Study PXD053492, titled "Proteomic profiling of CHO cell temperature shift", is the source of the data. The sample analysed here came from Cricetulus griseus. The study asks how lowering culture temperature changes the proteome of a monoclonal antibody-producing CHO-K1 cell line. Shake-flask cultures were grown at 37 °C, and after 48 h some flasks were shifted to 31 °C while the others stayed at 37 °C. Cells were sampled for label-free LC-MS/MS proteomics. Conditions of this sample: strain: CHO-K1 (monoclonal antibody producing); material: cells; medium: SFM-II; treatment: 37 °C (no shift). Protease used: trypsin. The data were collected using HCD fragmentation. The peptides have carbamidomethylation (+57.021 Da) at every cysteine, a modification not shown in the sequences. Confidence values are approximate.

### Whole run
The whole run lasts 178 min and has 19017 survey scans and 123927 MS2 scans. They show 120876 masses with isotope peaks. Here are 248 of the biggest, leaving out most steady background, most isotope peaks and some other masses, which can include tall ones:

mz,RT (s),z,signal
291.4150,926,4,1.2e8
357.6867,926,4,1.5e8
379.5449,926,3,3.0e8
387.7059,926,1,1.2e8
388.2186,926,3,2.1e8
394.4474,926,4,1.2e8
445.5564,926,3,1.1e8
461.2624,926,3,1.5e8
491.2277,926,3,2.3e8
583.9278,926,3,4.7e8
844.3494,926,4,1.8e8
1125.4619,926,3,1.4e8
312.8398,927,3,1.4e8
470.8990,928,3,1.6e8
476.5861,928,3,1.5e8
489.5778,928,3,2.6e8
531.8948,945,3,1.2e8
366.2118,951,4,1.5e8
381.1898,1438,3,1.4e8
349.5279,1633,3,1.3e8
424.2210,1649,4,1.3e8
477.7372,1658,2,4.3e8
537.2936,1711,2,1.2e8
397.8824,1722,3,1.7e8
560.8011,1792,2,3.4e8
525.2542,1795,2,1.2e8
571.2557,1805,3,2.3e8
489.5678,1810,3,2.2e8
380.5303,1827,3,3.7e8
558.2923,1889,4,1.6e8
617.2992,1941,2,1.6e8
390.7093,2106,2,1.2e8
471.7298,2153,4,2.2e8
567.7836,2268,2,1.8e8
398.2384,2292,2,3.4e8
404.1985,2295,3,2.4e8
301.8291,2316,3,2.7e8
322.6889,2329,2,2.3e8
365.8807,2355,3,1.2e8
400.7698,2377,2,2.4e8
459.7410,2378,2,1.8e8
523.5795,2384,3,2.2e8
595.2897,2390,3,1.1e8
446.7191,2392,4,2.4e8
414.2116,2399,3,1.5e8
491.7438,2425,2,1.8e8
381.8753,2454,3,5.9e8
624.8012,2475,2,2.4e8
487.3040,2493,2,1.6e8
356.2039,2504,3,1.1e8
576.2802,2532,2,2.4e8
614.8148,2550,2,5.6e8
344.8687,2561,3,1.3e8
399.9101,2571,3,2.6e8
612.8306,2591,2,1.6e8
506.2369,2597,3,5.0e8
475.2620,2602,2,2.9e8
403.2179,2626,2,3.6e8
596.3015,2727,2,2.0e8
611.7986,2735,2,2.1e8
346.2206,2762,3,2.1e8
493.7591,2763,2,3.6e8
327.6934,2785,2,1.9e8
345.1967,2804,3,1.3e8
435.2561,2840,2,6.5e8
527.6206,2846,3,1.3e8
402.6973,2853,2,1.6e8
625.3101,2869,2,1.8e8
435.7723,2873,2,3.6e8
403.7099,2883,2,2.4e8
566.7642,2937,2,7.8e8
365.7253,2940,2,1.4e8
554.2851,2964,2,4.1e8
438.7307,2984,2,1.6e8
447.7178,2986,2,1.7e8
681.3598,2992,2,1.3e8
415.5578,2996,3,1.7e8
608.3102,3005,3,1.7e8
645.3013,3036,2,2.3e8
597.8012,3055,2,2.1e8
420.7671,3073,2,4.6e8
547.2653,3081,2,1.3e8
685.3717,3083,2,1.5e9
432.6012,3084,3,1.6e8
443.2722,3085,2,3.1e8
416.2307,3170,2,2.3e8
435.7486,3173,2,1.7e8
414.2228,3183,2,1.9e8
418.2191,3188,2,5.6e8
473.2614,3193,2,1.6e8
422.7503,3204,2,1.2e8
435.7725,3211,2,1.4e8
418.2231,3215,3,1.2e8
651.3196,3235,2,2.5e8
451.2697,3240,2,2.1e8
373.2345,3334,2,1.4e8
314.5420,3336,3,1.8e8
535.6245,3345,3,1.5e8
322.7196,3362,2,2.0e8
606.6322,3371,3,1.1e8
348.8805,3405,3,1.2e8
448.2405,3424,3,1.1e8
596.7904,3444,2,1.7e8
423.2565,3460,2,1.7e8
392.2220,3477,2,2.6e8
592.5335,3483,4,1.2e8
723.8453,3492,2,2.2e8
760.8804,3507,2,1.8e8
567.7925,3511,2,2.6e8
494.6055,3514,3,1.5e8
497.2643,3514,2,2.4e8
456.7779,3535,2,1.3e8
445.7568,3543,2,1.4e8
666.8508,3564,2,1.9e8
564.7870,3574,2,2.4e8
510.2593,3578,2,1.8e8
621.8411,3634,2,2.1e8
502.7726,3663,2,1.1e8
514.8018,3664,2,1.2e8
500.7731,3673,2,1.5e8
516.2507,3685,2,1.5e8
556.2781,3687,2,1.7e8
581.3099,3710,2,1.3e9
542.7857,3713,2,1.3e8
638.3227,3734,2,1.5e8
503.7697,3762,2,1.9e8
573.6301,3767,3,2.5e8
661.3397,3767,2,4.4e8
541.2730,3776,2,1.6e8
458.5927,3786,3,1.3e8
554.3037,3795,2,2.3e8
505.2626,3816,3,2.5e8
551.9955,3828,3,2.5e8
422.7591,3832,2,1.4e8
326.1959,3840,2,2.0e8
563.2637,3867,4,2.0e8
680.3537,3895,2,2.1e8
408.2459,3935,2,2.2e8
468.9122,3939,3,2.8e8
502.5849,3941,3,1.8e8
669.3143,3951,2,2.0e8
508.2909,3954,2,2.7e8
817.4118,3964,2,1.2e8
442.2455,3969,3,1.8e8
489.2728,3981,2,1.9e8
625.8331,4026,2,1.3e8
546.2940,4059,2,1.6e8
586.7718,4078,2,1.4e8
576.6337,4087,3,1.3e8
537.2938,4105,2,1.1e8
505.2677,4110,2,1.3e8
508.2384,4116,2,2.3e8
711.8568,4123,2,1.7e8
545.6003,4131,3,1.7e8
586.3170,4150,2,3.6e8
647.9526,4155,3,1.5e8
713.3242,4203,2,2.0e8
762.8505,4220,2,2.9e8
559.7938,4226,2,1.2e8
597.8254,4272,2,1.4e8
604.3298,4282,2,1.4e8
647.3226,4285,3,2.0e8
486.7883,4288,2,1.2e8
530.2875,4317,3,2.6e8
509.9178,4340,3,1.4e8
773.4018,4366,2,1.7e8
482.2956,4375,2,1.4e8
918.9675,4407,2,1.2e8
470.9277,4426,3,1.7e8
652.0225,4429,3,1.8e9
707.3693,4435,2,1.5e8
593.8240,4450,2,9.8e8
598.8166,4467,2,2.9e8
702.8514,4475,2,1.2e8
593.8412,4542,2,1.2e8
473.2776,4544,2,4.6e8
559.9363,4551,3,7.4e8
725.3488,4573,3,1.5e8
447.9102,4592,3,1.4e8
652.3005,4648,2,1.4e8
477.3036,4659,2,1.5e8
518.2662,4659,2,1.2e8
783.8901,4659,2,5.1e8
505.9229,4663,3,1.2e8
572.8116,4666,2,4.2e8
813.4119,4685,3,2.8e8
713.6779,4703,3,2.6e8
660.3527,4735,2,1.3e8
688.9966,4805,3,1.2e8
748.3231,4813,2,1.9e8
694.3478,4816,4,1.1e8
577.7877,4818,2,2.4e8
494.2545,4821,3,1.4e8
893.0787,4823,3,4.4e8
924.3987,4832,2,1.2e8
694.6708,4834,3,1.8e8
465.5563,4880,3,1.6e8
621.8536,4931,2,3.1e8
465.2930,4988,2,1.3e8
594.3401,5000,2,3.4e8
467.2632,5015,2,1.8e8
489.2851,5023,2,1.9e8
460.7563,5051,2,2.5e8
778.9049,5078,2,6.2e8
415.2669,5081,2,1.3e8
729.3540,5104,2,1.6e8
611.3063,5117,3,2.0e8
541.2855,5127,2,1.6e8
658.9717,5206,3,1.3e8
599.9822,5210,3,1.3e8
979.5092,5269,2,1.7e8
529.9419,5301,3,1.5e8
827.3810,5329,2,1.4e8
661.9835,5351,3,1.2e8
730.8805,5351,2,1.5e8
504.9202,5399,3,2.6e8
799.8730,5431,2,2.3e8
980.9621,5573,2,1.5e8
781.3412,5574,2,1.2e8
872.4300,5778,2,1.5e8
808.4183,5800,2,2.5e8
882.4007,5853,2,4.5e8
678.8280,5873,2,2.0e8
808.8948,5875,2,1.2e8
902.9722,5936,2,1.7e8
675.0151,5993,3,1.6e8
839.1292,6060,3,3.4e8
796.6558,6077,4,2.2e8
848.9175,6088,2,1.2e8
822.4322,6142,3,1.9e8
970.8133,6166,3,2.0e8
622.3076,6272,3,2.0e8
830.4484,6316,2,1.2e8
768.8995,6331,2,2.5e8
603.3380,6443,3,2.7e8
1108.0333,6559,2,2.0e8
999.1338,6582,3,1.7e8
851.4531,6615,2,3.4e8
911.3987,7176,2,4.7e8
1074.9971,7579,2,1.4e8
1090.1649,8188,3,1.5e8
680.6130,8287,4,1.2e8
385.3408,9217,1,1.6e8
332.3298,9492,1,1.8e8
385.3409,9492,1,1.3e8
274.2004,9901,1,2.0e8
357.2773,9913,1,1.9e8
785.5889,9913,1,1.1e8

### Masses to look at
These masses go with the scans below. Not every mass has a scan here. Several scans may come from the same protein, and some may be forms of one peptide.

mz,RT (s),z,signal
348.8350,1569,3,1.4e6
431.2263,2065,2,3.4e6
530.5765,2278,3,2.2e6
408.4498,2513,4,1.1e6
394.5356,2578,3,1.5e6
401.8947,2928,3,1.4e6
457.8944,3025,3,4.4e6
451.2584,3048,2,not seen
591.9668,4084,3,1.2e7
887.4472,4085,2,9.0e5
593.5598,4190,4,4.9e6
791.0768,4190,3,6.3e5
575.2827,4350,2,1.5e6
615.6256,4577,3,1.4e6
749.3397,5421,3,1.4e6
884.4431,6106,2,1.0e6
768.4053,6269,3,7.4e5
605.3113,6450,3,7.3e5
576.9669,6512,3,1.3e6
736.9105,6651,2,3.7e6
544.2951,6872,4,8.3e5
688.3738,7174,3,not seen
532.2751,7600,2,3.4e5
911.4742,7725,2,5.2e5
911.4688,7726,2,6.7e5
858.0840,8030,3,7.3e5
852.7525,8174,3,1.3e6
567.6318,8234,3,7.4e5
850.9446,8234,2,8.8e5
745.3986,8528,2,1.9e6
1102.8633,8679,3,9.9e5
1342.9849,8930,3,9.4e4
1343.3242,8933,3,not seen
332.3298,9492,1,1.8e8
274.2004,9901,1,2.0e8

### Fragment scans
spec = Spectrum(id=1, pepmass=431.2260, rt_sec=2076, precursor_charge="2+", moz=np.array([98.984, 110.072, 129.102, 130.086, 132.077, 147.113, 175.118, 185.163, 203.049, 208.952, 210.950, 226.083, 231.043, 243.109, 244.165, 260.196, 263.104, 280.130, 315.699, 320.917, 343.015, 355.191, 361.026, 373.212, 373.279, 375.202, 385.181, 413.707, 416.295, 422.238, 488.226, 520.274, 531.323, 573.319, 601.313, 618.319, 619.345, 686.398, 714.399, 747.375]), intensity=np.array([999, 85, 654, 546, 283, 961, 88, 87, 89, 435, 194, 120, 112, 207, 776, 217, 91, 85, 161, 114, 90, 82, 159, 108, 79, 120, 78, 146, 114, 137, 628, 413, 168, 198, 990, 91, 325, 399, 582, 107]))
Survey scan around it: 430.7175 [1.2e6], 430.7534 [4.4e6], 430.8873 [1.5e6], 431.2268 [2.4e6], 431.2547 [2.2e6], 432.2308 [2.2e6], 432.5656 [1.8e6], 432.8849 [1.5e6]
Peptide: NQVFEPK
Estimated probability: 99%
Protein: glutathione transferase (H671_1g2858, A0A061IPJ5)
Fragment annotation: 147.113: y1 | 244.165: y2 | 129.102: y1-H2O | 130.086: y1-NH3 | 520.274: y4 | 619.345: y5 | 243.109: b2 | 226.083: b2-NH3 | 375.202: internal QVF | 373.212: y3

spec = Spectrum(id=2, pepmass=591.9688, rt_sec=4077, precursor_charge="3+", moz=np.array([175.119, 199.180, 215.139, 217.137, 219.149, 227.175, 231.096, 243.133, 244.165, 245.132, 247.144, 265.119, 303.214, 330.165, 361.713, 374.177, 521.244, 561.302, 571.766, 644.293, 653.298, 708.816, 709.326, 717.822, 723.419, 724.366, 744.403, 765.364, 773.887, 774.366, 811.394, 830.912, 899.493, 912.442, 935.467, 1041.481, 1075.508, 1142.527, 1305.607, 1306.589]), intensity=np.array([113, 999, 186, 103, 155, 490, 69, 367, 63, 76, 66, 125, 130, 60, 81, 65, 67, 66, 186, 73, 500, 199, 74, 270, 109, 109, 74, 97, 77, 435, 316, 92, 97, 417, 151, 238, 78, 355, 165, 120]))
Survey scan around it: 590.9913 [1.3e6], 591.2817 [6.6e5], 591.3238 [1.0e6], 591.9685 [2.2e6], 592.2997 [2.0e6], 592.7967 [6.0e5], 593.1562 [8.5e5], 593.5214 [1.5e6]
Peptide: LLLEYTETSYEEKR
Estimated probability: 99%
Protein: glutathione transferase (H671_1g2858, A0A061IPJ5)
Fragment annotation: 199.180: a2 | 653.298: y10++ | 227.175: b2 | 774.366: y12++ | 912.442: y7 | 243.133: internal LE | 1142.527: y9 | 811.394: y6 | 717.822: y11++ | 1041.481: y8 | 708.816: y11-H2O++ | 215.139: internal LE-CO | 571.766: y9++ | 1305.607: y10 | 303.214: y2 | 265.119: internal YT | 175.119: y1 | 724.366: y5 | 765.364: y12-H2O++ | 830.912: y13++ | 644.293: y10-H2O++ | 231.096: internal TE | 521.244: y8++ | 561.302: y4

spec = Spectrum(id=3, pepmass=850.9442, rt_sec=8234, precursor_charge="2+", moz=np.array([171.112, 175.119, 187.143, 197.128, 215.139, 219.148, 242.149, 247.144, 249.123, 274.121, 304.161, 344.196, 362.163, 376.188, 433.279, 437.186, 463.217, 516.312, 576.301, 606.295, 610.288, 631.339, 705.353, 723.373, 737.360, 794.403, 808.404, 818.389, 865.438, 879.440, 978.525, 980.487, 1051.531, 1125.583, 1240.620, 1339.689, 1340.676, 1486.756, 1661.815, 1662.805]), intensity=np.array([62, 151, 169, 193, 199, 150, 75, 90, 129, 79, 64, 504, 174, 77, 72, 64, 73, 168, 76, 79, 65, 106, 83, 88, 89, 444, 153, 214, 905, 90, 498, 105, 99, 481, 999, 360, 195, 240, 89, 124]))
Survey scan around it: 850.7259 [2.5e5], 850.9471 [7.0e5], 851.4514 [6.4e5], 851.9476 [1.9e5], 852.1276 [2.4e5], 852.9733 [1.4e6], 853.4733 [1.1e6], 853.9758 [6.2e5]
Peptide: ITFVDFIAYDVLER
Estimated probability: 99%
Protein: glutathione transferase (H671_1g2858, A0A061IPJ5)
Fragment annotation: 1240.620: y10 | 865.438: y7 | 344.196: b3-H2O | 978.525: y8 | 1125.583: y9 | 794.403: y6 | 1339.689: y11 | 1486.756: y12 | 215.139: b2 | 197.128: b2-H2O | 187.143: a2 | 516.312: y4 | 175.119: y1 | 219.148: internal FV-CO | 249.123: internal TF | 631.339: y5 | 247.144: internal FV | 723.373: b6 | 705.353: b6-H2O | 376.188: internal DFI | 576.301: b5 | 463.217: internal TFVD | 304.161: y2

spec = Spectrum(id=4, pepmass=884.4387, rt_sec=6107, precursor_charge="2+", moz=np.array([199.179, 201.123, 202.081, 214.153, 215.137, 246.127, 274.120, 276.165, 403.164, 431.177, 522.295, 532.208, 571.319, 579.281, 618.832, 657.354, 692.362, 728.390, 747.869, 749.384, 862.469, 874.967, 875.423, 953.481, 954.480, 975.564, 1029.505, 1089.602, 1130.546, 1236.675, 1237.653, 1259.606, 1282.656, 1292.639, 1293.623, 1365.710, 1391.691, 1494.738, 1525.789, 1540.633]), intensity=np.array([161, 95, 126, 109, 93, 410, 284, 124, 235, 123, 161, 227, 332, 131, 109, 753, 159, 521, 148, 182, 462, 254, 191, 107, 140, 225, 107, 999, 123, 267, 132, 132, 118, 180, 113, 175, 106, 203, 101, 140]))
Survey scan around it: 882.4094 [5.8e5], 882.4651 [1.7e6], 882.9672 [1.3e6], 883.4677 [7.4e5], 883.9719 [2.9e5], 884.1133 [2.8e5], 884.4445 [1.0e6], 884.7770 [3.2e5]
Peptide: CLEEFPNLKDFISR
Estimated probability: 90%
Protein: glutathione transferase (H671_1g2858, A0A061IPJ5)
Fragment annotation: 1089.602: y9 | 246.127: a2 | 274.120: b2 | 1236.675: y10 | 403.164: b3 | 532.208: b4 | 1494.738: y12 | 875.423: precursor-H2O++ | 1365.710: y11 | 522.295: y4 | 747.869: y12++ | 618.832: y10++
Probably mixed in: HNVEVLGILSDDVETDSVAPGENLK (3+, m/z 884.11): 579.281: b5 | 657.354: y6 | 728.390: y7 | 862.469: b8 | 1259.606: y12 | 1292.639: b12

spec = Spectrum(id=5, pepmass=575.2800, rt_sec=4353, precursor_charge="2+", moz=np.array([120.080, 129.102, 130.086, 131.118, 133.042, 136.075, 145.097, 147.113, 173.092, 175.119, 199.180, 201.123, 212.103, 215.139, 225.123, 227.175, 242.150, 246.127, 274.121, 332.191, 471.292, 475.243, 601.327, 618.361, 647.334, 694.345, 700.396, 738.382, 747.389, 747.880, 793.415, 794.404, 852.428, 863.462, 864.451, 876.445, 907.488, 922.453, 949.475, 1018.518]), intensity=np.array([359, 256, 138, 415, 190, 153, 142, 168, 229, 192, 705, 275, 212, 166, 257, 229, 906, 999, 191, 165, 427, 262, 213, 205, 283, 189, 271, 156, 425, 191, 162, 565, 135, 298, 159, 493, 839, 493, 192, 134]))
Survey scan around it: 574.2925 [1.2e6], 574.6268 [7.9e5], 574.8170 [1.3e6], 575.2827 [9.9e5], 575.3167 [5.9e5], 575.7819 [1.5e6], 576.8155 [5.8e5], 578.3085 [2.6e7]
Relative to scan 4, the neutral mass is about 618.32 Da lighter. The peaks in common include that scan's b2. Moved by the same mass: that scan's y9 to 471.292 (y4 here), y10 to 618.361 (y5 here).
Peptide: CLEEFPNLK
Estimated probability: 99%
Protein: glutathione transferase (H671_1g2858, A0A061IPJ5)
Fragment annotation: 246.127: a2 | 876.445: y7 | 471.292: y4 | 120.080: F immonium | 129.102: y1-H2O | 618.361: y5 | 274.121: b2 | 133.042: a1 | 147.113: y1 | 130.086: y1-NH3
Probably mixed in: LQIFSVEGQK (2+, m/z 574.82): 242.150: b2 | 332.191: y3 | 647.334: y6 | 794.404: y7 | 907.488: y8

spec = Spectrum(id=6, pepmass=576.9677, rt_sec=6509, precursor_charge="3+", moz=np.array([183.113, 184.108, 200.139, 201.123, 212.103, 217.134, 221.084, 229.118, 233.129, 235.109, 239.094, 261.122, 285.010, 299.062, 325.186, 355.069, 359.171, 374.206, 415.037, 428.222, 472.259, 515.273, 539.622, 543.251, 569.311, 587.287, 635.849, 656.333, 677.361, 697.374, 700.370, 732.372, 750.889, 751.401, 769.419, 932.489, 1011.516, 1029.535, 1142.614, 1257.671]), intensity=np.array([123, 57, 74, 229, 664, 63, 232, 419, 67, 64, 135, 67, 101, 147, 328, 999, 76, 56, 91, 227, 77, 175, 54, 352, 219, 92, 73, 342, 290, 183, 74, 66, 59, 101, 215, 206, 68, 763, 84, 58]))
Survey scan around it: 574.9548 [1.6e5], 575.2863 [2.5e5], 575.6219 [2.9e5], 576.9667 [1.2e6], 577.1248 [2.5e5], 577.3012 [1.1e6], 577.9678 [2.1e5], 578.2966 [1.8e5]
Peptide: LDFPNLPYLIDGSHK
Estimated probability: 99%
Protein: glutathione transferase (H671_1g2858, A0A061IPJ5)
Fragment annotation: 1029.535: y9 | 212.103: internal PN | 229.118: b2 | 543.251: y5 | 656.333: y6 | 325.186: internal PNL | 677.361: y12++ | 201.123: a2 | 428.222: y4 | 769.419: y7 | 932.489: y8 | 515.273: y9++ | 751.401: y7-H2O | 587.287: b5 | 1142.614: y10 | 359.171: internal FPN | 700.370: b6 | 1011.516: y9-H2O | 261.122: internal PY | 233.129: internal PY-CO | 750.889: y13++ | 184.108: internal PN-CO | 374.206: internal LPY

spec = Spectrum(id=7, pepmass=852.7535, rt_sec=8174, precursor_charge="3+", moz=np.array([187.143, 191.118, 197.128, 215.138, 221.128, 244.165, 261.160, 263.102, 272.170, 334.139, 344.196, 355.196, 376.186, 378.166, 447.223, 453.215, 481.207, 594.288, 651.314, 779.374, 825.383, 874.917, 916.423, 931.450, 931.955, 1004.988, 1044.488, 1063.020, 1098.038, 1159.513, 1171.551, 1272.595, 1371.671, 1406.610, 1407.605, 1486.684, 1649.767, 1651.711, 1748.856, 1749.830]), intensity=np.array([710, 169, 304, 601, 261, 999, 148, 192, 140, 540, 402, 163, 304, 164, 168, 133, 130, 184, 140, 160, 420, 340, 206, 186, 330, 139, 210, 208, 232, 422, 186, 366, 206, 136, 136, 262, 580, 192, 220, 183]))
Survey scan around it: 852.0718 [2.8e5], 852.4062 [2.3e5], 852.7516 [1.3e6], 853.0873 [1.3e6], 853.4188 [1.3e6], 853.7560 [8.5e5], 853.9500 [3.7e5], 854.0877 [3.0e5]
Peptide: ITFADFLVYDVLDQHQMFEPK
Estimated probability: 99%
Protein: glutathione transferase (H671_1g2858, A0A061IPJ5)
Fragment annotation: 244.165: y2 | 187.143: a2 | 215.138: b2 | 1649.767: y13 | 334.139: internal FAD | 1159.513: y9 | 825.383: y13++ | 344.196: b3-H2O | 1272.595: y10 | 874.917: y14++ | 931.955: y15++ iso1 | 197.128: b2-H2O | 376.186: internal DFL | 1486.684: y12 | 1098.038: y18++ | 1044.488: y8 | 916.423: y7 | 1371.671: y11 | 263.102: internal DF | 1171.551: y19++ | 931.450: y15++ | 447.223: internal ADFL | 378.166: internal VYD | 355.196: y3-H2O | 779.374: y6 | 261.160: internal FL | 651.314: y5 | 1004.988: y16++ | 481.207: internal FADF

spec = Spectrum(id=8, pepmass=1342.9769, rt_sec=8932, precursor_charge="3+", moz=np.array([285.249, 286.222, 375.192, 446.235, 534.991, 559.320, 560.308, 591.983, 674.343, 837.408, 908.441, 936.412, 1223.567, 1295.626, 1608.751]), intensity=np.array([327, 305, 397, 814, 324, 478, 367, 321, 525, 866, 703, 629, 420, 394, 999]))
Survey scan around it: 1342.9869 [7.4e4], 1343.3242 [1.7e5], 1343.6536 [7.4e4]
Peptide: SFIMAADEALESELGLGELAGLTVANEADSLAYDIANNK as its M+1 isotope
Estimated probability: 55%
Protein: Striatin (Strn, A0A9J7JY89), if the peptide is right
Fragment annotation: 1608.751: y15 | 837.408: y7 | 446.235: y4 | 908.441: y8 | 936.412: b9 | 674.343: y6 | 559.320: y5 | 1223.567: y11 | 375.192: y3

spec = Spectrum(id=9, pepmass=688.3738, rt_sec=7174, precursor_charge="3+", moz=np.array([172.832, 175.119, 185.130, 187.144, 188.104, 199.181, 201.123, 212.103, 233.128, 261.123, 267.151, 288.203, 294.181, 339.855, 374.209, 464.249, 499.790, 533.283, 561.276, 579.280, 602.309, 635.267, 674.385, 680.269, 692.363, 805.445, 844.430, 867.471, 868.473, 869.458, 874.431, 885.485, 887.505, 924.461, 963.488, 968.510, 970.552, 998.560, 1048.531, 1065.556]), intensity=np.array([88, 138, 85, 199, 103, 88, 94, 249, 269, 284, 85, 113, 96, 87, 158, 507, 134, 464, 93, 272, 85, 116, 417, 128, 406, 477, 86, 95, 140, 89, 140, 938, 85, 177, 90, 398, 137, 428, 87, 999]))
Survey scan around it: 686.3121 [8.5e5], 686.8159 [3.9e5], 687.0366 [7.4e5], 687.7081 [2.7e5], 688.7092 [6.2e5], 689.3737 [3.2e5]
Peptide: KLGLDFPNLPYLIDGPYK
Estimated probability: 90%
Protein: glutathione transferase (H671_1g2858, A0A061IPJ5)
Fragment annotation: 1065.556: y9 | 885.485: b8 | 464.249: y4 | 805.445: y7 | 533.283: y9++ | 998.560: b9 | 674.385: b6 | 692.363: y6 | 968.510: y8 | 261.123: internal PY | 579.280: y5 | 233.128: internal PY-CO | 212.103: internal PN | 374.209: internal LPY | 499.790: b9++ | 867.471: b8-H2O | 561.276: y5-H2O | 1048.531: y9-NH3

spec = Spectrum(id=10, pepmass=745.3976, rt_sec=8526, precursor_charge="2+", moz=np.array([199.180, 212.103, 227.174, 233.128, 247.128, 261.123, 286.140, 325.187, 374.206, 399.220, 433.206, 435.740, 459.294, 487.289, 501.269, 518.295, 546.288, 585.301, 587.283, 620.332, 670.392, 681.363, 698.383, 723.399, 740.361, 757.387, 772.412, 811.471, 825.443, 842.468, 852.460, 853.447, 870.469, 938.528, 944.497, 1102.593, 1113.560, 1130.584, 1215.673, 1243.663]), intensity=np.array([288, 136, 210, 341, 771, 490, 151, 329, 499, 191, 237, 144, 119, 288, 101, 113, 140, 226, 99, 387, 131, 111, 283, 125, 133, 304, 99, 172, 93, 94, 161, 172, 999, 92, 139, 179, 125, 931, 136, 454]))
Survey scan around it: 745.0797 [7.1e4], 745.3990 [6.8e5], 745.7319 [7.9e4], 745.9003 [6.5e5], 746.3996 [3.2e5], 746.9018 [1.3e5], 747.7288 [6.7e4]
Peptide: LGLDFPNLPYLID
Estimated probability: 50%
Other contenders: LGLDFPNLPYLLD [50%]
I/L variants: identical fragment masses.
Protein: glutathione transferase (H671_1g2858, A0A061IPJ5)
Fragment annotation under the best match: 870.469: b8 | 1130.584: b10 | 247.128: y2 | 374.206: internal LPY | 261.123: internal PY | 1243.663: b11 | 620.332: y5 | 233.128: internal PY-CO | 325.187: internal PNL | 757.387: b7 | 199.180: internal LI-CO | 487.289: internal LPYL | 698.383: internal PNLPYL | 433.206: internal GLDF | 585.301: internal PNLPY | 227.174: internal LI | 399.220: b4 | 1102.593: a10 | 853.447: b8-NH3 | 852.460: b8-H2O | 286.140: internal GLD | 546.288: b5 | 944.497: y8 | 212.103: internal PN | 1215.673: a11 | 740.361: b7-NH3 | 1113.560: b10-NH3 | 518.295: a5

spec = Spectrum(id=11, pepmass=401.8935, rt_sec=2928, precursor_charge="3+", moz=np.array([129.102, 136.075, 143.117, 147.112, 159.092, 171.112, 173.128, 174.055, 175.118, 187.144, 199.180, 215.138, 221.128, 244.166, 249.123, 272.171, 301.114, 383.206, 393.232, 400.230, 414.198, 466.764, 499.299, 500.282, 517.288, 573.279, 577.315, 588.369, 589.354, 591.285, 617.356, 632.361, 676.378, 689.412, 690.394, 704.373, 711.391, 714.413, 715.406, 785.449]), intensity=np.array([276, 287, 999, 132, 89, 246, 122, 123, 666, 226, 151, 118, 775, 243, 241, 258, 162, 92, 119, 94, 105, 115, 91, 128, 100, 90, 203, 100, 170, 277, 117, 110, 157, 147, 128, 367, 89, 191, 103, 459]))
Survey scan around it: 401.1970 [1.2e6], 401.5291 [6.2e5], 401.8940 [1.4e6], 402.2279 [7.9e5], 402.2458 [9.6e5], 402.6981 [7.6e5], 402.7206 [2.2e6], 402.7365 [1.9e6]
Peptide: AVTFANDLKPK
Estimated probability: 99%
Protein: IKBKB interacting protein (Ikbip, A0A8C2QIP6)
Fragment annotation: 143.117: a2 | 785.449: y7 | 129.102: y1-H2O | 171.112: b2 | 244.166: y2 | 714.413: y6 | 301.114: internal AND | 147.112: y1 | 393.232: y7++ | 466.764: y8++ | 414.198: internal ANDL | 517.288: y9++

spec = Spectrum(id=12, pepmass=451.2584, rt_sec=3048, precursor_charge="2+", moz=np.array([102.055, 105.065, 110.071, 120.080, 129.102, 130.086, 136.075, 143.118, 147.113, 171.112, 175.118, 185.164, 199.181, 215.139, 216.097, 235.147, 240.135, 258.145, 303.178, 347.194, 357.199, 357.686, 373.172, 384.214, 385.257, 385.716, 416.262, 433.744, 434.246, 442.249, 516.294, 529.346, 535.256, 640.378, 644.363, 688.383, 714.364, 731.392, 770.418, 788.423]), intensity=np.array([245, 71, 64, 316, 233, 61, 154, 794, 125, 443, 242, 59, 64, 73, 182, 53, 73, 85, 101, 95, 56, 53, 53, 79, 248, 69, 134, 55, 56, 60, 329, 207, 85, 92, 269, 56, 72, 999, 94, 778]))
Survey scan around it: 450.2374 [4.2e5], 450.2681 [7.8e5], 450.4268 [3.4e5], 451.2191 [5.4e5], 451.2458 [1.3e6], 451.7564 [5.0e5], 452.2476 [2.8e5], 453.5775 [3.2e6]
Peptide: LGSDLIQR
Estimated probability: 99%
Protein: IKBKB interacting protein (Ikbip, A0A8C2QIP6)
Fragment annotation: 143.118: a2 | 788.423: y7 | 171.112: b2 | 644.363: y5 | 175.118: y1 | 529.346: y4 | 416.262: y3 | 303.178: y2 | 770.418: y7-H2O | 258.145: b3 | 240.135: b3-H2O | 385.716: y7-H2O++ | 442.249: precursor-H2O++ | 357.199: y6-H2O++ | 357.686: y6-NH3++ | 373.172: b4

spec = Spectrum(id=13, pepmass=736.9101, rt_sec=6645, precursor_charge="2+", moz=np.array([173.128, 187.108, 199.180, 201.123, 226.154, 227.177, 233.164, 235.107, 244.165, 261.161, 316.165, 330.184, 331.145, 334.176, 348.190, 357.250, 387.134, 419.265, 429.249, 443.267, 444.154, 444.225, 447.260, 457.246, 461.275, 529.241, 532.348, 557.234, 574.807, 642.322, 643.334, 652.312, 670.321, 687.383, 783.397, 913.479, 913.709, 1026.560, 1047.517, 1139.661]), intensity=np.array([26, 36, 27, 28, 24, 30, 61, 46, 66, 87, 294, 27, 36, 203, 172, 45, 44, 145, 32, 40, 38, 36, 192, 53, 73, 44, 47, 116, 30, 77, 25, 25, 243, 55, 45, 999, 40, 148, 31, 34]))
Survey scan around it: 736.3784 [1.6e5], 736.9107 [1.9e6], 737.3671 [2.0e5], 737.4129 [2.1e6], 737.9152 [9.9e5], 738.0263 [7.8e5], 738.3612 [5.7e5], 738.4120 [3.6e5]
Peptide: VSFLIPECGLLPK
Estimated probability: 99%
Protein: Ribonuclease P 40 subunit (Rpp40, G3GZ25)
Fragment annotation: 913.479: y8 | 316.165: b3-H2O | 670.321: internal PECGLL | 334.176: b3 | 447.260: b4 | 348.190: internal SFL | 1026.560: y9 | 419.265: a4 | 261.161: internal FL | 461.275: internal SFLI | 244.165: y2 | 233.164: internal FL-CO | 687.383: y6 | 457.246: y8++ | 235.107: internal SF | 357.250: y3 | 387.134: internal PEC | 444.154: internal PECG | 187.108: b2 | 331.145: internal CGL | 444.225: internal CGLL | 1139.661: y10 | 429.249: b4-H2O | 227.177: internal LI | 199.180: internal LI-CO | 330.184: internal SFL-H2O | 226.154: y2-H2O

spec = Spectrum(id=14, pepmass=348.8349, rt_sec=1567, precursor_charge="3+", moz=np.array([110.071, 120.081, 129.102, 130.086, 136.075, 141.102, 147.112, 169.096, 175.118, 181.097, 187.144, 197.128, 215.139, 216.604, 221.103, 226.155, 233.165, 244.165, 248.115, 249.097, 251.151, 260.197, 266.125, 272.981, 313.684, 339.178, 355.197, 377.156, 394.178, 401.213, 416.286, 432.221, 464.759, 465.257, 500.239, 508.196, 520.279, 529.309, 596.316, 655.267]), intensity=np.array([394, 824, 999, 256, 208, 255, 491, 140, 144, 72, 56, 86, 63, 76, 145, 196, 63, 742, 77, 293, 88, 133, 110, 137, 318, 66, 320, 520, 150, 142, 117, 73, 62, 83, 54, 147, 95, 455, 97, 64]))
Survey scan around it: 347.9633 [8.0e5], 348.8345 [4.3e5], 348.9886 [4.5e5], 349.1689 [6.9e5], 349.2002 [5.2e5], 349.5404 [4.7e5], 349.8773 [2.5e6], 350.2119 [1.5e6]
Peptide: QHQMFEPK
Estimated probability: 99%
Protein: glutathione transferase (H671_1g2858, A0A061IPJ5)
Fragment annotation: 129.102: y1-H2O | 120.081: F immonium | 244.165: y2 | 377.156: b3-NH3 | 147.112: y1 | 110.071: H immonium | 355.197: y3-H2O | 249.097: b2-NH3 | 130.086: y1-NH3 | 226.155: y2-H2O | 394.178: b3 | 508.196: b4-NH3 | 266.125: b2 | 520.279: y4 | 248.115: b2-H2O | 655.267: b5-NH3

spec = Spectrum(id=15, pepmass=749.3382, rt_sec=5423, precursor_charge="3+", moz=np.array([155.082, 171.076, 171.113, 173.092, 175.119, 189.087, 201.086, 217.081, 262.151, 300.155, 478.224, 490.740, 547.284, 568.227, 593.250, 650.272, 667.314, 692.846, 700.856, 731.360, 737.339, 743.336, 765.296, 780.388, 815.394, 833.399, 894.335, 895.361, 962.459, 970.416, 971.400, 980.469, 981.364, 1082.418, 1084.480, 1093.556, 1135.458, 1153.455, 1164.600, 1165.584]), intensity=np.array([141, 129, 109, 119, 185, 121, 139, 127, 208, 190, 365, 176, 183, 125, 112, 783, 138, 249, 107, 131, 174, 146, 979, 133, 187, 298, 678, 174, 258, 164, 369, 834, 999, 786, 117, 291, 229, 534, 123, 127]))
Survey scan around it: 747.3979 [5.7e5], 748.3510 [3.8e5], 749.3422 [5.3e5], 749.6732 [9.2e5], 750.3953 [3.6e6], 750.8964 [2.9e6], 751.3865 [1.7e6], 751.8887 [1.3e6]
Peptide: EALKEFDFLATSEDGDSESR
Estimated probability: 99%
Protein: Striatin (Strn, A0A9J7JY89)
Fragment annotation: 981.364: y9 | 765.296: y7 | 980.469: b8 | 1082.418: y10 | 650.272: y6 | 894.335: y8 | 1153.455: y11 | 478.224: y4 | 833.399: b7 | 1093.556: b9 | 962.459: b8-H2O | 1135.458: y11-H2O | 262.151: y2 | 815.394: b7-H2O | 175.119: y1 | 547.284: b9++ | 490.740: b8++ | 743.336: precursor-H2O+++ | 201.086: b2 | 171.076: internal TS-H2O | 217.081: internal SE | 568.227: y11-H2O++ | 1164.600: b10 | 189.087: internal TS | 173.092: a2 | 593.250: y5

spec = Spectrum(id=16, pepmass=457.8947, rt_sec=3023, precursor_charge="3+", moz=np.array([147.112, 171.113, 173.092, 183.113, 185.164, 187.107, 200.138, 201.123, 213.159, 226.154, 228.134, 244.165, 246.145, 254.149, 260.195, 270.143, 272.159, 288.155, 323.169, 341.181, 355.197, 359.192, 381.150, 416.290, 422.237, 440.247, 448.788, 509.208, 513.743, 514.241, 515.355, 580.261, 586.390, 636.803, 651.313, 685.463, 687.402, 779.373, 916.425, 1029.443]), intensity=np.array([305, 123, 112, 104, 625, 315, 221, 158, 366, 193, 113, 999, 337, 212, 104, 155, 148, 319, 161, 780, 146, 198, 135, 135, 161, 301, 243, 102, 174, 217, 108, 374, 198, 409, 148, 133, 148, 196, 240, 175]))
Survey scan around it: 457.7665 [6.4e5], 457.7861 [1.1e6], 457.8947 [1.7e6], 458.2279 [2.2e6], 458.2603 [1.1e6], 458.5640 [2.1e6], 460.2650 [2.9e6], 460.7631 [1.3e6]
Against scan 7, this peptide measures about 1184.58 Da lighter. Shared peaks include scan 7's y2, y5, y6 and y7.
Peptide: VLDQHQMFEPK
Estimated probability: 99%
Protein: glutathione transferase (H671_1g2858, A0A061IPJ5)
Fragment annotation: 244.165: y2 | 185.164: a2 | 636.803: y10++ | 580.261: y9++ | 213.159: b2 | 187.107: y3++ | 147.112: y1 | 916.425: y7 | 514.241: y8-H2O++ iso1 | 779.373: y6 | 226.154: y2-H2O | 513.743: y8-H2O++ | 651.313: y5 | 355.197: y3-H2O | 381.150: internal DQH | 509.208: internal DQHQ

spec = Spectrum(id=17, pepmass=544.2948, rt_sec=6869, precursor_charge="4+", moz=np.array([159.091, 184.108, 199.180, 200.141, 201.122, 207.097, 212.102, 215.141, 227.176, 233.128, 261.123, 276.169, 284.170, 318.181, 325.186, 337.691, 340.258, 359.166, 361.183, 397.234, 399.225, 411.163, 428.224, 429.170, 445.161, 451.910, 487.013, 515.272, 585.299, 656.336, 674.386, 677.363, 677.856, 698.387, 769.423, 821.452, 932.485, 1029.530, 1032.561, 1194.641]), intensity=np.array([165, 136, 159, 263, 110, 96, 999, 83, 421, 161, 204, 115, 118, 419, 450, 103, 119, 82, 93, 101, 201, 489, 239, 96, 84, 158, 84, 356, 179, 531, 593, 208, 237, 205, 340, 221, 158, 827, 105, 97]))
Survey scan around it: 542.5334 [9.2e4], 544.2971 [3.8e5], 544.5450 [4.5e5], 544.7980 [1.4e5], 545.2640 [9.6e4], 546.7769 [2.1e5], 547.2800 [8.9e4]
Compared with scan 6, the neutral mass is about 445.27 Da heavier. The peaks in common include that scan's y4, y6, y7, y8, y9, y9++ and y12++. Moved by the same mass: scan 6's b2 to 674.386 (b6 here), b5 to 1032.561 (b9 here).
Peptide: FKLGLDFPNLPYLIDGSHK
Estimated probability: 99%
Protein: glutathione transferase (H671_1g2858, A0A061IPJ5)
Fragment annotation: 212.102: internal PN | 1029.530: y9 | 674.386: b6 | 656.336: y6 | 325.186: internal PNL | 227.176: internal LI | 515.272: y9++ | 769.423: y7 | 428.224: y4 | 821.452: b7 | 677.363: y12++ | 698.387: internal PNLPYL | 261.123: internal PY | 399.225: internal LGLD | 585.299: internal PNLPY | 233.128: internal PY-CO | 199.180: internal LI-CO | 451.910: y12+++ | 932.485: y8 | 184.108: internal PN-CO | 284.170: y2 | 276.169: b2 | 1032.561: b9 | 337.691: b6++

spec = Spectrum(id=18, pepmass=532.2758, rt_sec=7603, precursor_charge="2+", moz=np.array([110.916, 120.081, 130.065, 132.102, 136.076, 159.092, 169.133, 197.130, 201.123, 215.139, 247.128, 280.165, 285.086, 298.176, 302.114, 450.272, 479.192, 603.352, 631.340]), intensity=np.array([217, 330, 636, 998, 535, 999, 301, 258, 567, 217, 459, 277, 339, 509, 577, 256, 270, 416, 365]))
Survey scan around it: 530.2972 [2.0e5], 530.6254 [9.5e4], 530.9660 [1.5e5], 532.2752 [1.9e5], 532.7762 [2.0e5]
Peptide: PVTLGYWDI
Estimated probability: 99%
Protein: glutathione transferase (H671_1g2858, A0A061IPJ5)
Fragment annotation: 159.092: W immonium | 132.102: y1 | 302.114: internal WD | 201.123: internal VT | 136.076: Y immonium | 298.176: b3 | 247.128: y2 | 603.352: a6 | 631.340: b6 | 169.133: a2 | 280.165: b3-H2O | 197.130: b2 | 450.272: b5-H2O | 215.139: internal TL

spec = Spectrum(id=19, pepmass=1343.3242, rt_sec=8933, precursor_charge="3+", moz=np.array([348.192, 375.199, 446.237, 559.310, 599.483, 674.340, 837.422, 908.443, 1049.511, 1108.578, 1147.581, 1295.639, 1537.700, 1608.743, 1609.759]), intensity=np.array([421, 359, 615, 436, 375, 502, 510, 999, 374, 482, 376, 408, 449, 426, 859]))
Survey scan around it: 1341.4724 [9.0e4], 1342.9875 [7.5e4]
Peptide: SFIMAADEALESELGLGELAGLTVANEADSLAYDIANNK as its M+2 isotope
Estimated probability: 90%
Protein: Striatin (Strn, A0A9J7JY89)
Fragment annotation: 908.443: y8 | 1609.759: y15 iso1 | 446.237: y4 | 837.422: y7 | 674.340: y6 | 1108.578: y10 | 1537.700: y14 | 559.310: y5 | 1608.743: y15 | 348.192: b3 | 1049.511: b10 | 375.199: y3

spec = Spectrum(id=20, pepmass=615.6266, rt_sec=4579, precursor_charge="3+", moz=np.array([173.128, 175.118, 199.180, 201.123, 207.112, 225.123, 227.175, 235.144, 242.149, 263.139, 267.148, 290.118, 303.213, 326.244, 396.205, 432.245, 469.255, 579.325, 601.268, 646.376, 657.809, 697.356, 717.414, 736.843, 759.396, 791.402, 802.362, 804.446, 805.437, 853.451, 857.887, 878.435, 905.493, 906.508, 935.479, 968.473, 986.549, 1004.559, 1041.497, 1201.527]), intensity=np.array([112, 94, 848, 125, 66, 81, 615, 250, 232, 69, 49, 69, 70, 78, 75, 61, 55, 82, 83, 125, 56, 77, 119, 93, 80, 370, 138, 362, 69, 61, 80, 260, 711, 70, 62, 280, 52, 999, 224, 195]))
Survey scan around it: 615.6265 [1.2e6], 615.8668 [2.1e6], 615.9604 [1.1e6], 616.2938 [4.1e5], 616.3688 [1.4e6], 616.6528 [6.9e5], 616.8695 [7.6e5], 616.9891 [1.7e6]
Peptide: IQMGTLCYSPDFEKR
Estimated probability: 99%
Protein: glutathione transferase (H671_1g2858, A0A061IPJ5)
Fragment annotation: 791.402: y6 | 878.435: y7 | 242.149: b2 | 1041.497: y8 | 1201.527: y9 | 802.362: y13++ | 175.118: y1 | 736.843: y12++ | 601.268: y9++ | 579.325: y4 | 225.123: b2-NH3 | 857.887: y14-NH3++ | 396.205: y6++ | 303.213: y2 | 290.118: internal MGT | 657.809: y10++
Probably mixed in: LIVTSATLDAVK (2+, m/z 615.87): 227.175: b2 | 326.244: b3 | 432.245: y4 | 646.376: y6 | 717.414: y7 | 804.446: y8 | 905.493: y9 | 1004.559: y10

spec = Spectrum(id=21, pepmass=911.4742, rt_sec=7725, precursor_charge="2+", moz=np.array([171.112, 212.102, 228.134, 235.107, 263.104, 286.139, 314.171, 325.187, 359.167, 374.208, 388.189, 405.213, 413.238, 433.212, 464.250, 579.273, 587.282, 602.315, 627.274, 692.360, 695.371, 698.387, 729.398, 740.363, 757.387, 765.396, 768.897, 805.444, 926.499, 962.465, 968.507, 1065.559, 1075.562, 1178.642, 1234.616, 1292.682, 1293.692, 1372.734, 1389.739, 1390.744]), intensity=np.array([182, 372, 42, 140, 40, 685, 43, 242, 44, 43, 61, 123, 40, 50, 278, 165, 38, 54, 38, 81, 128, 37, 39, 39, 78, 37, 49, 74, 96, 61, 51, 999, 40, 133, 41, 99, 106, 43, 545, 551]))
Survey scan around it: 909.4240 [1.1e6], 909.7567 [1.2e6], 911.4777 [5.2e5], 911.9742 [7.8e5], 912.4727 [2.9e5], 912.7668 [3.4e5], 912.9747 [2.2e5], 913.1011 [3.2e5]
Relative to scan 9, this peptide measures about 241.17 Da lighter. Recurring here: that scan's y4, y5, y6, y7, y8 and y9. Shifted by that mass: scan 9's b6 to 433.212 (b4 here), b9 to 757.387 (b7 here).
Peptide: GLDFPNLPYLIDGPYK
Estimated probability: 99%
Protein: glutathione transferase (H671_1g2858, A0A061IPJ5)
Fragment annotation: 1065.559: y9 | 286.139: b3 | 1390.744: y12 iso1 | 1389.739: y12 | 212.102: internal PN | 464.250: y4 | 325.187: internal PNL | 171.112: b2 | 579.273: y5 | 235.107: internal DF-CO | 1178.642: y10 | 695.371: y12++ | 405.213: a4 | 1293.692: y11 iso1 | 1292.682: y11 | 692.360: y6 | 757.387: b7 | 805.444: y7 | 602.315: internal PYLID | 968.507: y8 | 433.212: b4 | 374.208: internal LPY | 228.134: internal NL | 263.104: internal DF | 740.363: b7-NH3 | 627.274: b6-NH3 | 698.387: internal PNLPYL

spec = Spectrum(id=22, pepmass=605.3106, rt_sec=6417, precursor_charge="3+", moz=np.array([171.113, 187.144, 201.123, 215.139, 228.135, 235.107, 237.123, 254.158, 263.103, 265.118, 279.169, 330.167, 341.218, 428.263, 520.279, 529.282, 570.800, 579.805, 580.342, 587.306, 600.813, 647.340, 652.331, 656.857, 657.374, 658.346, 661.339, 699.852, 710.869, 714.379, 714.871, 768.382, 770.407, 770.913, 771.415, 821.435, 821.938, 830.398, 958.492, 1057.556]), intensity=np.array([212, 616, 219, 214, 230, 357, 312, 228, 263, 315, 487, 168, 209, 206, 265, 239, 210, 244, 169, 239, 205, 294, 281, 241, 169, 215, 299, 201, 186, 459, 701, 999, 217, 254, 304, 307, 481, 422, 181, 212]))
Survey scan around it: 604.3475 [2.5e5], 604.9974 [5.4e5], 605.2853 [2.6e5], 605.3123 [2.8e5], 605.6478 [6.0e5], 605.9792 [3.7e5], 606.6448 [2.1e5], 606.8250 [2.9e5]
Peptide: RPWFAGDKVTYVDFL
Estimated probability: 99%
Protein: glutathione transferase (H671_1g2858, A0A061IPJ5)
Fragment annotation: 768.382: b13++ | 279.169: y2 | 830.398: b7 | 661.339: b11++ | 652.331: b11-H2O++ | 520.279: b9-H2O++ | 579.805: b10++ | 529.282: b9++ | 587.306: b4 | 254.158: b2 | 658.346: b5 | 1057.556: b9 | 570.800: b10-H2O++ | 710.869: b12++ | 958.492: b8

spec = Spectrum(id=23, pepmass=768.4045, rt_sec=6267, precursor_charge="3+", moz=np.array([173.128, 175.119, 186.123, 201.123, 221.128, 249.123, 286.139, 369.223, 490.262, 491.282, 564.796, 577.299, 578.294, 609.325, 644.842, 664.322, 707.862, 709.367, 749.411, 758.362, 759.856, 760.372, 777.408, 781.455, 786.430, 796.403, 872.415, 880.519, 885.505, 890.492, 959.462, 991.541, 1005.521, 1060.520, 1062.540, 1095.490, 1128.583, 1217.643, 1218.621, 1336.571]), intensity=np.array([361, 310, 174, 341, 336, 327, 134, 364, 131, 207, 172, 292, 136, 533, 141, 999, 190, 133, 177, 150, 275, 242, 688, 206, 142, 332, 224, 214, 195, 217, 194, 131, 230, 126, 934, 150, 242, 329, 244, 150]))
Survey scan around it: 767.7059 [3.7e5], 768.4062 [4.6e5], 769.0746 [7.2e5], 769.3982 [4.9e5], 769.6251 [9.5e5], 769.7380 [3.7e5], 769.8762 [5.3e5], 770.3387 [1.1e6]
Peptide: VGKVETATVENIGDLLSSSIDR
Estimated probability: 99%
Protein: IKBKB interacting protein (Ikbip, A0A8C2QIP6)
Fragment annotation: 664.322: y6 | 1062.540: y10 | 777.408: y7 | 173.128: internal TV-CO | 201.123: internal TV | 175.119: y1 | 577.299: y5 | 760.372: y7-NH3 | 1128.583: b11 | 1005.521: y9 | 890.492: y8 | 885.505: b9 | 186.123: internal GK | 564.796: b11++ | 786.430: b8 | 286.139: internal IGD | 490.262: y4

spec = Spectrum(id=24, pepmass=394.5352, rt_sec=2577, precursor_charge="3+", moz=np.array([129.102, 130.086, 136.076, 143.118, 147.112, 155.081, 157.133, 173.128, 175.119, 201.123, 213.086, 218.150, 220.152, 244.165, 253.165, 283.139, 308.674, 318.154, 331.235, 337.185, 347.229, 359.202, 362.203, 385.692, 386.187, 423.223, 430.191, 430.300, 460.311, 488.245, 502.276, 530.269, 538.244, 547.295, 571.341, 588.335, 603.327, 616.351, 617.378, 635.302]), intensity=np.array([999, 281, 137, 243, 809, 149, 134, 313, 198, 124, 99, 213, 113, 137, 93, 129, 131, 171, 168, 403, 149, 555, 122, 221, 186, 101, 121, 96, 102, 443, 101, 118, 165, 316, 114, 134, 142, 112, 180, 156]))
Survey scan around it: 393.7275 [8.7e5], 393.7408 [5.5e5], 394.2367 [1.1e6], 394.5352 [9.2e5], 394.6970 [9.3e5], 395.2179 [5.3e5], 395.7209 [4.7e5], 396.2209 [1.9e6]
Peptide: LRYNPDFEK
Estimated probability: 99%
Protein: a variant or close relative of glutathione transferase (H671_1g2858, A0A061IPJ5)
Fragment annotation: 129.102: y1-H2O | 147.112: y1 | 547.295: b4 | 130.086: y1-NH3 | 318.154: y5++ | 538.244: y4 | 635.302: y5 | 136.076: Y immonium | 530.269: b4-NH3 | 423.223: y3 | 253.165: b2-NH3

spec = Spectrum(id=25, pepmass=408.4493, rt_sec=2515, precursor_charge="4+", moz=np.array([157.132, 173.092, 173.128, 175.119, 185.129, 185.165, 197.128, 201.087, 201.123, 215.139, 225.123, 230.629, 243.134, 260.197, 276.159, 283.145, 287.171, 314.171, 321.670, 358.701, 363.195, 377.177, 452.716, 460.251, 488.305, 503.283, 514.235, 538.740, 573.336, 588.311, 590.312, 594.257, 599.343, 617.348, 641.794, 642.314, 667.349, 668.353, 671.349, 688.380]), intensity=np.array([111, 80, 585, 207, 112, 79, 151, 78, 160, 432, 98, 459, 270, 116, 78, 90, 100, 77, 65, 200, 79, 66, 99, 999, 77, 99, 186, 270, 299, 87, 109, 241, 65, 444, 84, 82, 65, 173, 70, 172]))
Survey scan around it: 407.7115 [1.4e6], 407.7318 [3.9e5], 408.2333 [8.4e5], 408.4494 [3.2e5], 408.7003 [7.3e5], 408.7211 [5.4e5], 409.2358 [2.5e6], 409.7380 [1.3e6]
Peptide: LAELQGDFDKHSDR
Estimated probability: 99%
Protein: IKBKB interacting protein (Ikbip, A0A8C2QIP6)
Fragment annotation: 538.740: y9++ | 594.257: y10-NH3++ | 175.119: y1 | 514.235: y4 | 185.129: b2 | 157.132: a2 | 452.716: y7++ | 314.171: b3 | 377.177: y3 | 321.670: y5++

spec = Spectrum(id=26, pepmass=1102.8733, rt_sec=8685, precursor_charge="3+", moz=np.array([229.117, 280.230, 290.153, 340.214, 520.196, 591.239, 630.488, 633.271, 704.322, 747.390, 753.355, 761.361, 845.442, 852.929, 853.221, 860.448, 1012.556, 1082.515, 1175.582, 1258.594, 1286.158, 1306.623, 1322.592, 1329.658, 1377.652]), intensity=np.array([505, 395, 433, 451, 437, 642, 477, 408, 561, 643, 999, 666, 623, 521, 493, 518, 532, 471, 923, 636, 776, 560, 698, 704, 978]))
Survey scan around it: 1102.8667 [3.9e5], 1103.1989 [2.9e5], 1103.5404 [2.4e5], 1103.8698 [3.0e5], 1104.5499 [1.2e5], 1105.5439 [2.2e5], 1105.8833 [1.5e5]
Peptide: unknown

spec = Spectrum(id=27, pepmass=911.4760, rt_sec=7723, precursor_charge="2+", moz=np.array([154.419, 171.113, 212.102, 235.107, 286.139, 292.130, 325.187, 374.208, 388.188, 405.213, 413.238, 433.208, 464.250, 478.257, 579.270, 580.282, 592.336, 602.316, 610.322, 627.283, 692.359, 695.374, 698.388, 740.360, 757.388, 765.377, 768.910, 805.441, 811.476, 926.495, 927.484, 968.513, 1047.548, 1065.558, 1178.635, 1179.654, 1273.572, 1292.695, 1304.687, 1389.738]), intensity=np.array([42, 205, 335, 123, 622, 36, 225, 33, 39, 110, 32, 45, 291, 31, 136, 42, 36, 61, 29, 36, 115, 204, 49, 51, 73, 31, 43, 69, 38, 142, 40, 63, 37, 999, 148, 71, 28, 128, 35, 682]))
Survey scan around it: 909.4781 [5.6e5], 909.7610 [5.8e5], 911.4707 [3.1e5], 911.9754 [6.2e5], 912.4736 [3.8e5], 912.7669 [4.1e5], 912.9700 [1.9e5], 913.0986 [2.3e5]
The same precursor as scan 21 and at about the same time. Shared peaks include scan 21's y6, y7, y8, y9, y10, y11, y12 and y12++.
Peptide: GLDFPNLPYLIDGPYK
Estimated probability: 99%
Protein: glutathione transferase (H671_1g2858, A0A061IPJ5)
Fragment annotation: 1065.558: y9 | 1389.738: y12 | 286.139: b3 | 212.102: internal PN | 464.250: y4 | 325.187: internal PNL | 171.113: b2 | 695.374: y12++ | 1178.635: y10 | 579.270: y5 | 1292.695: y11 | 692.359: y6 | 405.213: a4 | 757.388: b7 | 805.441: y7 | 968.513: y8 | 602.316: internal PYLID | 740.360: b7-NH3 | 698.388: internal PNLPYL | 433.208: b4 | 768.910: y13++ | 1047.548: y9-H2O | 627.283: b6-NH3 | 374.208: internal LPY

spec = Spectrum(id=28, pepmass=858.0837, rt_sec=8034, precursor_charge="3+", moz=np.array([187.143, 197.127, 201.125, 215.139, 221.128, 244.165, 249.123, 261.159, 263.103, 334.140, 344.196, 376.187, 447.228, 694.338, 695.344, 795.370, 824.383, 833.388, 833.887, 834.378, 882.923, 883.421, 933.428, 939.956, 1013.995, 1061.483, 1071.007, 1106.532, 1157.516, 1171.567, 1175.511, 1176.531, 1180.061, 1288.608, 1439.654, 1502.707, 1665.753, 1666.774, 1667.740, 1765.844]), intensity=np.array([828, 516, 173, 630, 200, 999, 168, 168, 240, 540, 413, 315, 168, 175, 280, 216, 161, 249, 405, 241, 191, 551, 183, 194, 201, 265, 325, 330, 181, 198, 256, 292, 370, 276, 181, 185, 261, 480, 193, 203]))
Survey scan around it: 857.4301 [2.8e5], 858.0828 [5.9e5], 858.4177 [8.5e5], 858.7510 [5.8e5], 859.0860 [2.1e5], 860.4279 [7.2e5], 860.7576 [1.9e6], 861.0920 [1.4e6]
Relative to scan 7, this peptide measures about 15.99 Da heavier. The peaks in common include scan 7's b2 and y2. Shifted by that mass: scan 7's y6 to 795.370, y9 to 1175.511, y10 to 1288.608, y12 to 1502.707, y13 to 1665.753.
Peptide: ITFADFLVYDVLDQHQM(ox)FEPK
Estimated probability: 99%
Protein: glutathione transferase (H671_1g2858, A0A061IPJ5)
Fragment annotation: 244.165: y2 | 187.143: a2 | 215.139: b2 | 334.140: internal FAD | 197.127: b2-H2O | 344.196: b3-H2O | 833.887: y13++ iso1 | 376.187: internal DFL | 695.344: b6 | 1288.608: y10 | 1061.483: y17-H2O++ | 1665.753: y13 | 1175.511: y9 | 833.388: y13++ | 263.103: internal DF | 795.370: y6 | 221.128: internal TF-CO | 882.923: y14++ | 1502.707: y12 | 1157.516: y9-H2O | 694.338: y11++ | 261.159: internal FL | 447.228: internal ADFL | 249.123: internal TF | 824.383: y13-H2O++

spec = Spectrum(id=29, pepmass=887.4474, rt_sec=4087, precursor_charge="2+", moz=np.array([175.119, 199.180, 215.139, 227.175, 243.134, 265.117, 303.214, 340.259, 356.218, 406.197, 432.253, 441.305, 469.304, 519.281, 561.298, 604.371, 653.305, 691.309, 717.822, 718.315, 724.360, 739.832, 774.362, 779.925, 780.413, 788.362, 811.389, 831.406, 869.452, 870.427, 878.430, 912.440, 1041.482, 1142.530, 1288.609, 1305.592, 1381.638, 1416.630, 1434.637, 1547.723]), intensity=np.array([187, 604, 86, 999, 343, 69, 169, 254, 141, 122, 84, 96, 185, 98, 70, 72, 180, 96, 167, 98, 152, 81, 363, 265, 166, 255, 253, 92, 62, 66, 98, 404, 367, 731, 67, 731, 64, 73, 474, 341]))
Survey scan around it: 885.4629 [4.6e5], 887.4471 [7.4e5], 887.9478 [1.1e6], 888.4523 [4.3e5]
The same neutral mass as scan 2, in a different charge state and at about the same time. Shared peaks include scan 2's y6, y7, y8, y9, y10, y10++, y11++ and y12++.
Peptide: LLLEYTETSYEEKR
Estimated probability: 99%
Protein: glutathione transferase (H671_1g2858, A0A061IPJ5)
Fragment annotation: 227.175: b2 | 1142.530: y9 | 1305.592: y10 | 199.180: a2 | 1434.637: y11 | 912.440: y7 | 1041.482: y8 | 774.362: y12++ | 243.134: internal LE | 1547.723: y12 | 340.259: b3 | 811.389: y6 | 175.119: y1 | 469.304: b4 | 653.305: y10++ | 303.214: y2 | 717.822: y11++ | 724.360: y5 | 356.218: internal LLE | 406.197: internal LEY | 519.281: internal LLEY | 441.305: a4 | 215.139: internal LE-CO | 432.253: y3 | 1416.630: y11-H2O | 561.298: y4 | 265.117: internal YT

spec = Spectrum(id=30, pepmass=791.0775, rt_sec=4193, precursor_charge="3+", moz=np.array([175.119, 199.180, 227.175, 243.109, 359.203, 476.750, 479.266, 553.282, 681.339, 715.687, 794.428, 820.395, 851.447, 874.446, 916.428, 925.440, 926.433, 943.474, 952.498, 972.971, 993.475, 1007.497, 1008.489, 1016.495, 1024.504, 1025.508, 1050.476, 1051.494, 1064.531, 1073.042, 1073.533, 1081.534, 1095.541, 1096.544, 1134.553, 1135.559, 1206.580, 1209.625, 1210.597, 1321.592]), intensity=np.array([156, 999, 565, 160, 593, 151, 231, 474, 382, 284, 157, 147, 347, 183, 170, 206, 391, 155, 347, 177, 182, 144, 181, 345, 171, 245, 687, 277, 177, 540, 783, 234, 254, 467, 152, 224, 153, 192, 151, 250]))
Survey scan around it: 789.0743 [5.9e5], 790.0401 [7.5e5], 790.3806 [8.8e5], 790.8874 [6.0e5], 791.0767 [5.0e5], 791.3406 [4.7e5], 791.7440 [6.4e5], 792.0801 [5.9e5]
Peptide: LILSLNKDTYEETGLQGHPSR
Estimated probability: 99%
Protein: Ribonuclease P 40 subunit (Rpp40, G3GZ25)
Fragment annotation: 199.180: a2 | 359.203: y3 | 227.175: b2 | 1073.042: y19++ | 553.282: y5 | 681.339: y6 | 952.498: y9 | 851.447: y8 | 1016.495: y18++ | 715.687: y19+++ | 1081.534: y10 | 972.971: y17++ | 916.428: y16++ | 794.428: y7 | 175.119: y1 | 1210.597: y11 | 476.750: y9++ | 1007.497: y18-H2O++

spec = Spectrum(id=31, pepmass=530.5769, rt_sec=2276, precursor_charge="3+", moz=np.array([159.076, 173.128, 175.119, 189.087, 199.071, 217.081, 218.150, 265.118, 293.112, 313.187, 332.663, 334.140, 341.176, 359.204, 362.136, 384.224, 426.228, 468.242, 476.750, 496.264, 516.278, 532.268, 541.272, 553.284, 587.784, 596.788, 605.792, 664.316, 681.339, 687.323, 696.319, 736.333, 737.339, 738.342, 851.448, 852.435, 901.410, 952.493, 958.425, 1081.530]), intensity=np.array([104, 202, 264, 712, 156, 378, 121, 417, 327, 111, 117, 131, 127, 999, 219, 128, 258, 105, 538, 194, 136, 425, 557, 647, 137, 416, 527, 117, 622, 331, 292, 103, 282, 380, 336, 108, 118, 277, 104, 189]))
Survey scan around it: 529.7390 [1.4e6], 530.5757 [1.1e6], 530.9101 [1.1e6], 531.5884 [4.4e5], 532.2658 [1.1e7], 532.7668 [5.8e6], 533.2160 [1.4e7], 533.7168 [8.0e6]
Compared with scan 30, the neutral mass is about 781.50 Da lighter. The peaks in common include that scan's y1, y3, y5, y6, y8, y9, y9++ and y10.
Peptide: DTYEETGLQGHPSR
Estimated probability: 99%
Protein: Ribonuclease P 40 subunit (Rpp40, G3GZ25)
Fragment annotation: 359.204: y3 | 189.087: a2 | 553.284: y5 | 681.339: y6 | 541.272: y10++ | 476.750: y9++ | 605.792: y11++ | 532.268: y10-H2O++ | 265.118: internal TY | 596.788: y11-H2O++ | 217.081: b2 | 851.448: y8 | 687.323: y12++ | 293.112: internal YE | 952.493: y9 | 175.119: y1 | 426.228: y8++ | 362.136: b3-H2O | 496.264: y4 | 1081.530: y10 | 199.071: b2-H2O | 341.176: y6++ | 664.316: y6-NH3 | 332.663: y6-NH3++ | 468.242: y9-NH3++ | 159.076: internal TG

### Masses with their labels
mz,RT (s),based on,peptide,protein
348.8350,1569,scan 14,QHQMFEPK,glutathione transferase (A0A061IPJ5)
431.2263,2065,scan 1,NQVFEPK,glutathione transferase (A0A061IPJ5)
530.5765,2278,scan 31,DTYEETGLQGHPSR,Rpp40
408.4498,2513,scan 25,LAELQGDFDKHSDR,Ikbip
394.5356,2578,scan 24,LRYNPDFEK,a variant or close relative of glutathione transferase (A0A061IPJ5)
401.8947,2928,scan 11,AVTFANDLKPK,Ikbip
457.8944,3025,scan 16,VLDQHQMFEPK,glutathione transferase (A0A061IPJ5)
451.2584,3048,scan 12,LGSDLIQR,Ikbip
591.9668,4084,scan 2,LLLEYTETSYEEKR,glutathione transferase (A0A061IPJ5)
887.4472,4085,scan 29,LLLEYTETSYEEKR,glutathione transferase (A0A061IPJ5)
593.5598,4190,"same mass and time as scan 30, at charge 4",LILSLNKDTYEETGLQGHPSR,Rpp40
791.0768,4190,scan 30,LILSLNKDTYEETGLQGHPSR,Rpp40
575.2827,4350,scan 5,CLEEFPNLK,glutathione transferase (A0A061IPJ5)
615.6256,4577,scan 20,IQMGTLCYSPDFEKR,glutathione transferase (A0A061IPJ5)
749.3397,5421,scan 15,EALKEFDFLATSEDGDSESR,Strn
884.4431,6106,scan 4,CLEEFPNLKDFISR,glutathione transferase (A0A061IPJ5)
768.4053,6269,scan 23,VGKVETATVENIGDLLSSSIDR,Ikbip
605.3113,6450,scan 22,RPWFAGDKVTYVDFL,glutathione transferase (A0A061IPJ5)
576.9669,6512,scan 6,LDFPNLPYLIDGSHK,glutathione transferase (A0A061IPJ5)
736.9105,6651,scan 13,VSFLIPECGLLPK,Rpp40
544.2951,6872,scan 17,FKLGLDFPNLPYLIDGSHK,glutathione transferase (A0A061IPJ5)
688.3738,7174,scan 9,KLGLDFPNLPYLIDGPYK,glutathione transferase (A0A061IPJ5)
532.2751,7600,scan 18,PVTLGYWDI,glutathione transferase (A0A061IPJ5)
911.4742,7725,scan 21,GLDFPNLPYLIDGPYK,glutathione transferase (A0A061IPJ5)
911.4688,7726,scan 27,GLDFPNLPYLIDGPYK,glutathione transferase (A0A061IPJ5)
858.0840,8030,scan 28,ITFADFLVYDVLDQHQM(ox)FEPK,glutathione transferase (A0A061IPJ5)
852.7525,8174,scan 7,ITFADFLVYDVLDQHQMFEPK,glutathione transferase (A0A061IPJ5)
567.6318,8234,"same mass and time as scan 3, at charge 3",ITFVDFIAYDVLER,glutathione transferase (A0A061IPJ5)
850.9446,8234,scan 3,ITFVDFIAYDVLER,glutathione transferase (A0A061IPJ5)
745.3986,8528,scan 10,LGLDFPNLPYLID (I or L uncertain),glutathione transferase (A0A061IPJ5)
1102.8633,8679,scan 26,unlabelled,-
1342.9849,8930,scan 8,SFIMAADEALESELGLGELAGLTVANEADSLAYDIANNK as its M+1 isotope (uncertain),"Strn, if the peptide is right"
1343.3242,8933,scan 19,SFIMAADEALESELGLGELAGLTVANEADSLAYDIANNK as its M+2 isotope,Strn
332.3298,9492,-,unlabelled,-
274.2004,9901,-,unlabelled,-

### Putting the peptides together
- Scans 1, 2, 3, 4, 5, 6, 7, 9, 10, 14, 16, 17, 18, 20, 21, 22, 24, 27, 28 and 29: 17 peptides of glutathione transferase (H671_1g2858, A0A061IPJ5) or of its close relatives.
- Scans 11, 12, 23 and 25: 4 peptides of IKBKB interacting protein (Ikbip, A0A8C2QIP6). These scans cover residues 200-221, 243-256, 270-280 and 305-312 of its 345 residues.
- Scans 13, 30 and 31: 3 peptides of Ribonuclease P 40 subunit (Rpp40, G3GZ25). These scans cover residues 42-54 and 115-135 of its 361 residues.
- Scans 15 and 19: 2 peptides of Striatin (Strn, A0A9J7JY89). These scans cover residues 283-302 and 437-475 of its 809 residues. Scan 8 may belong here too.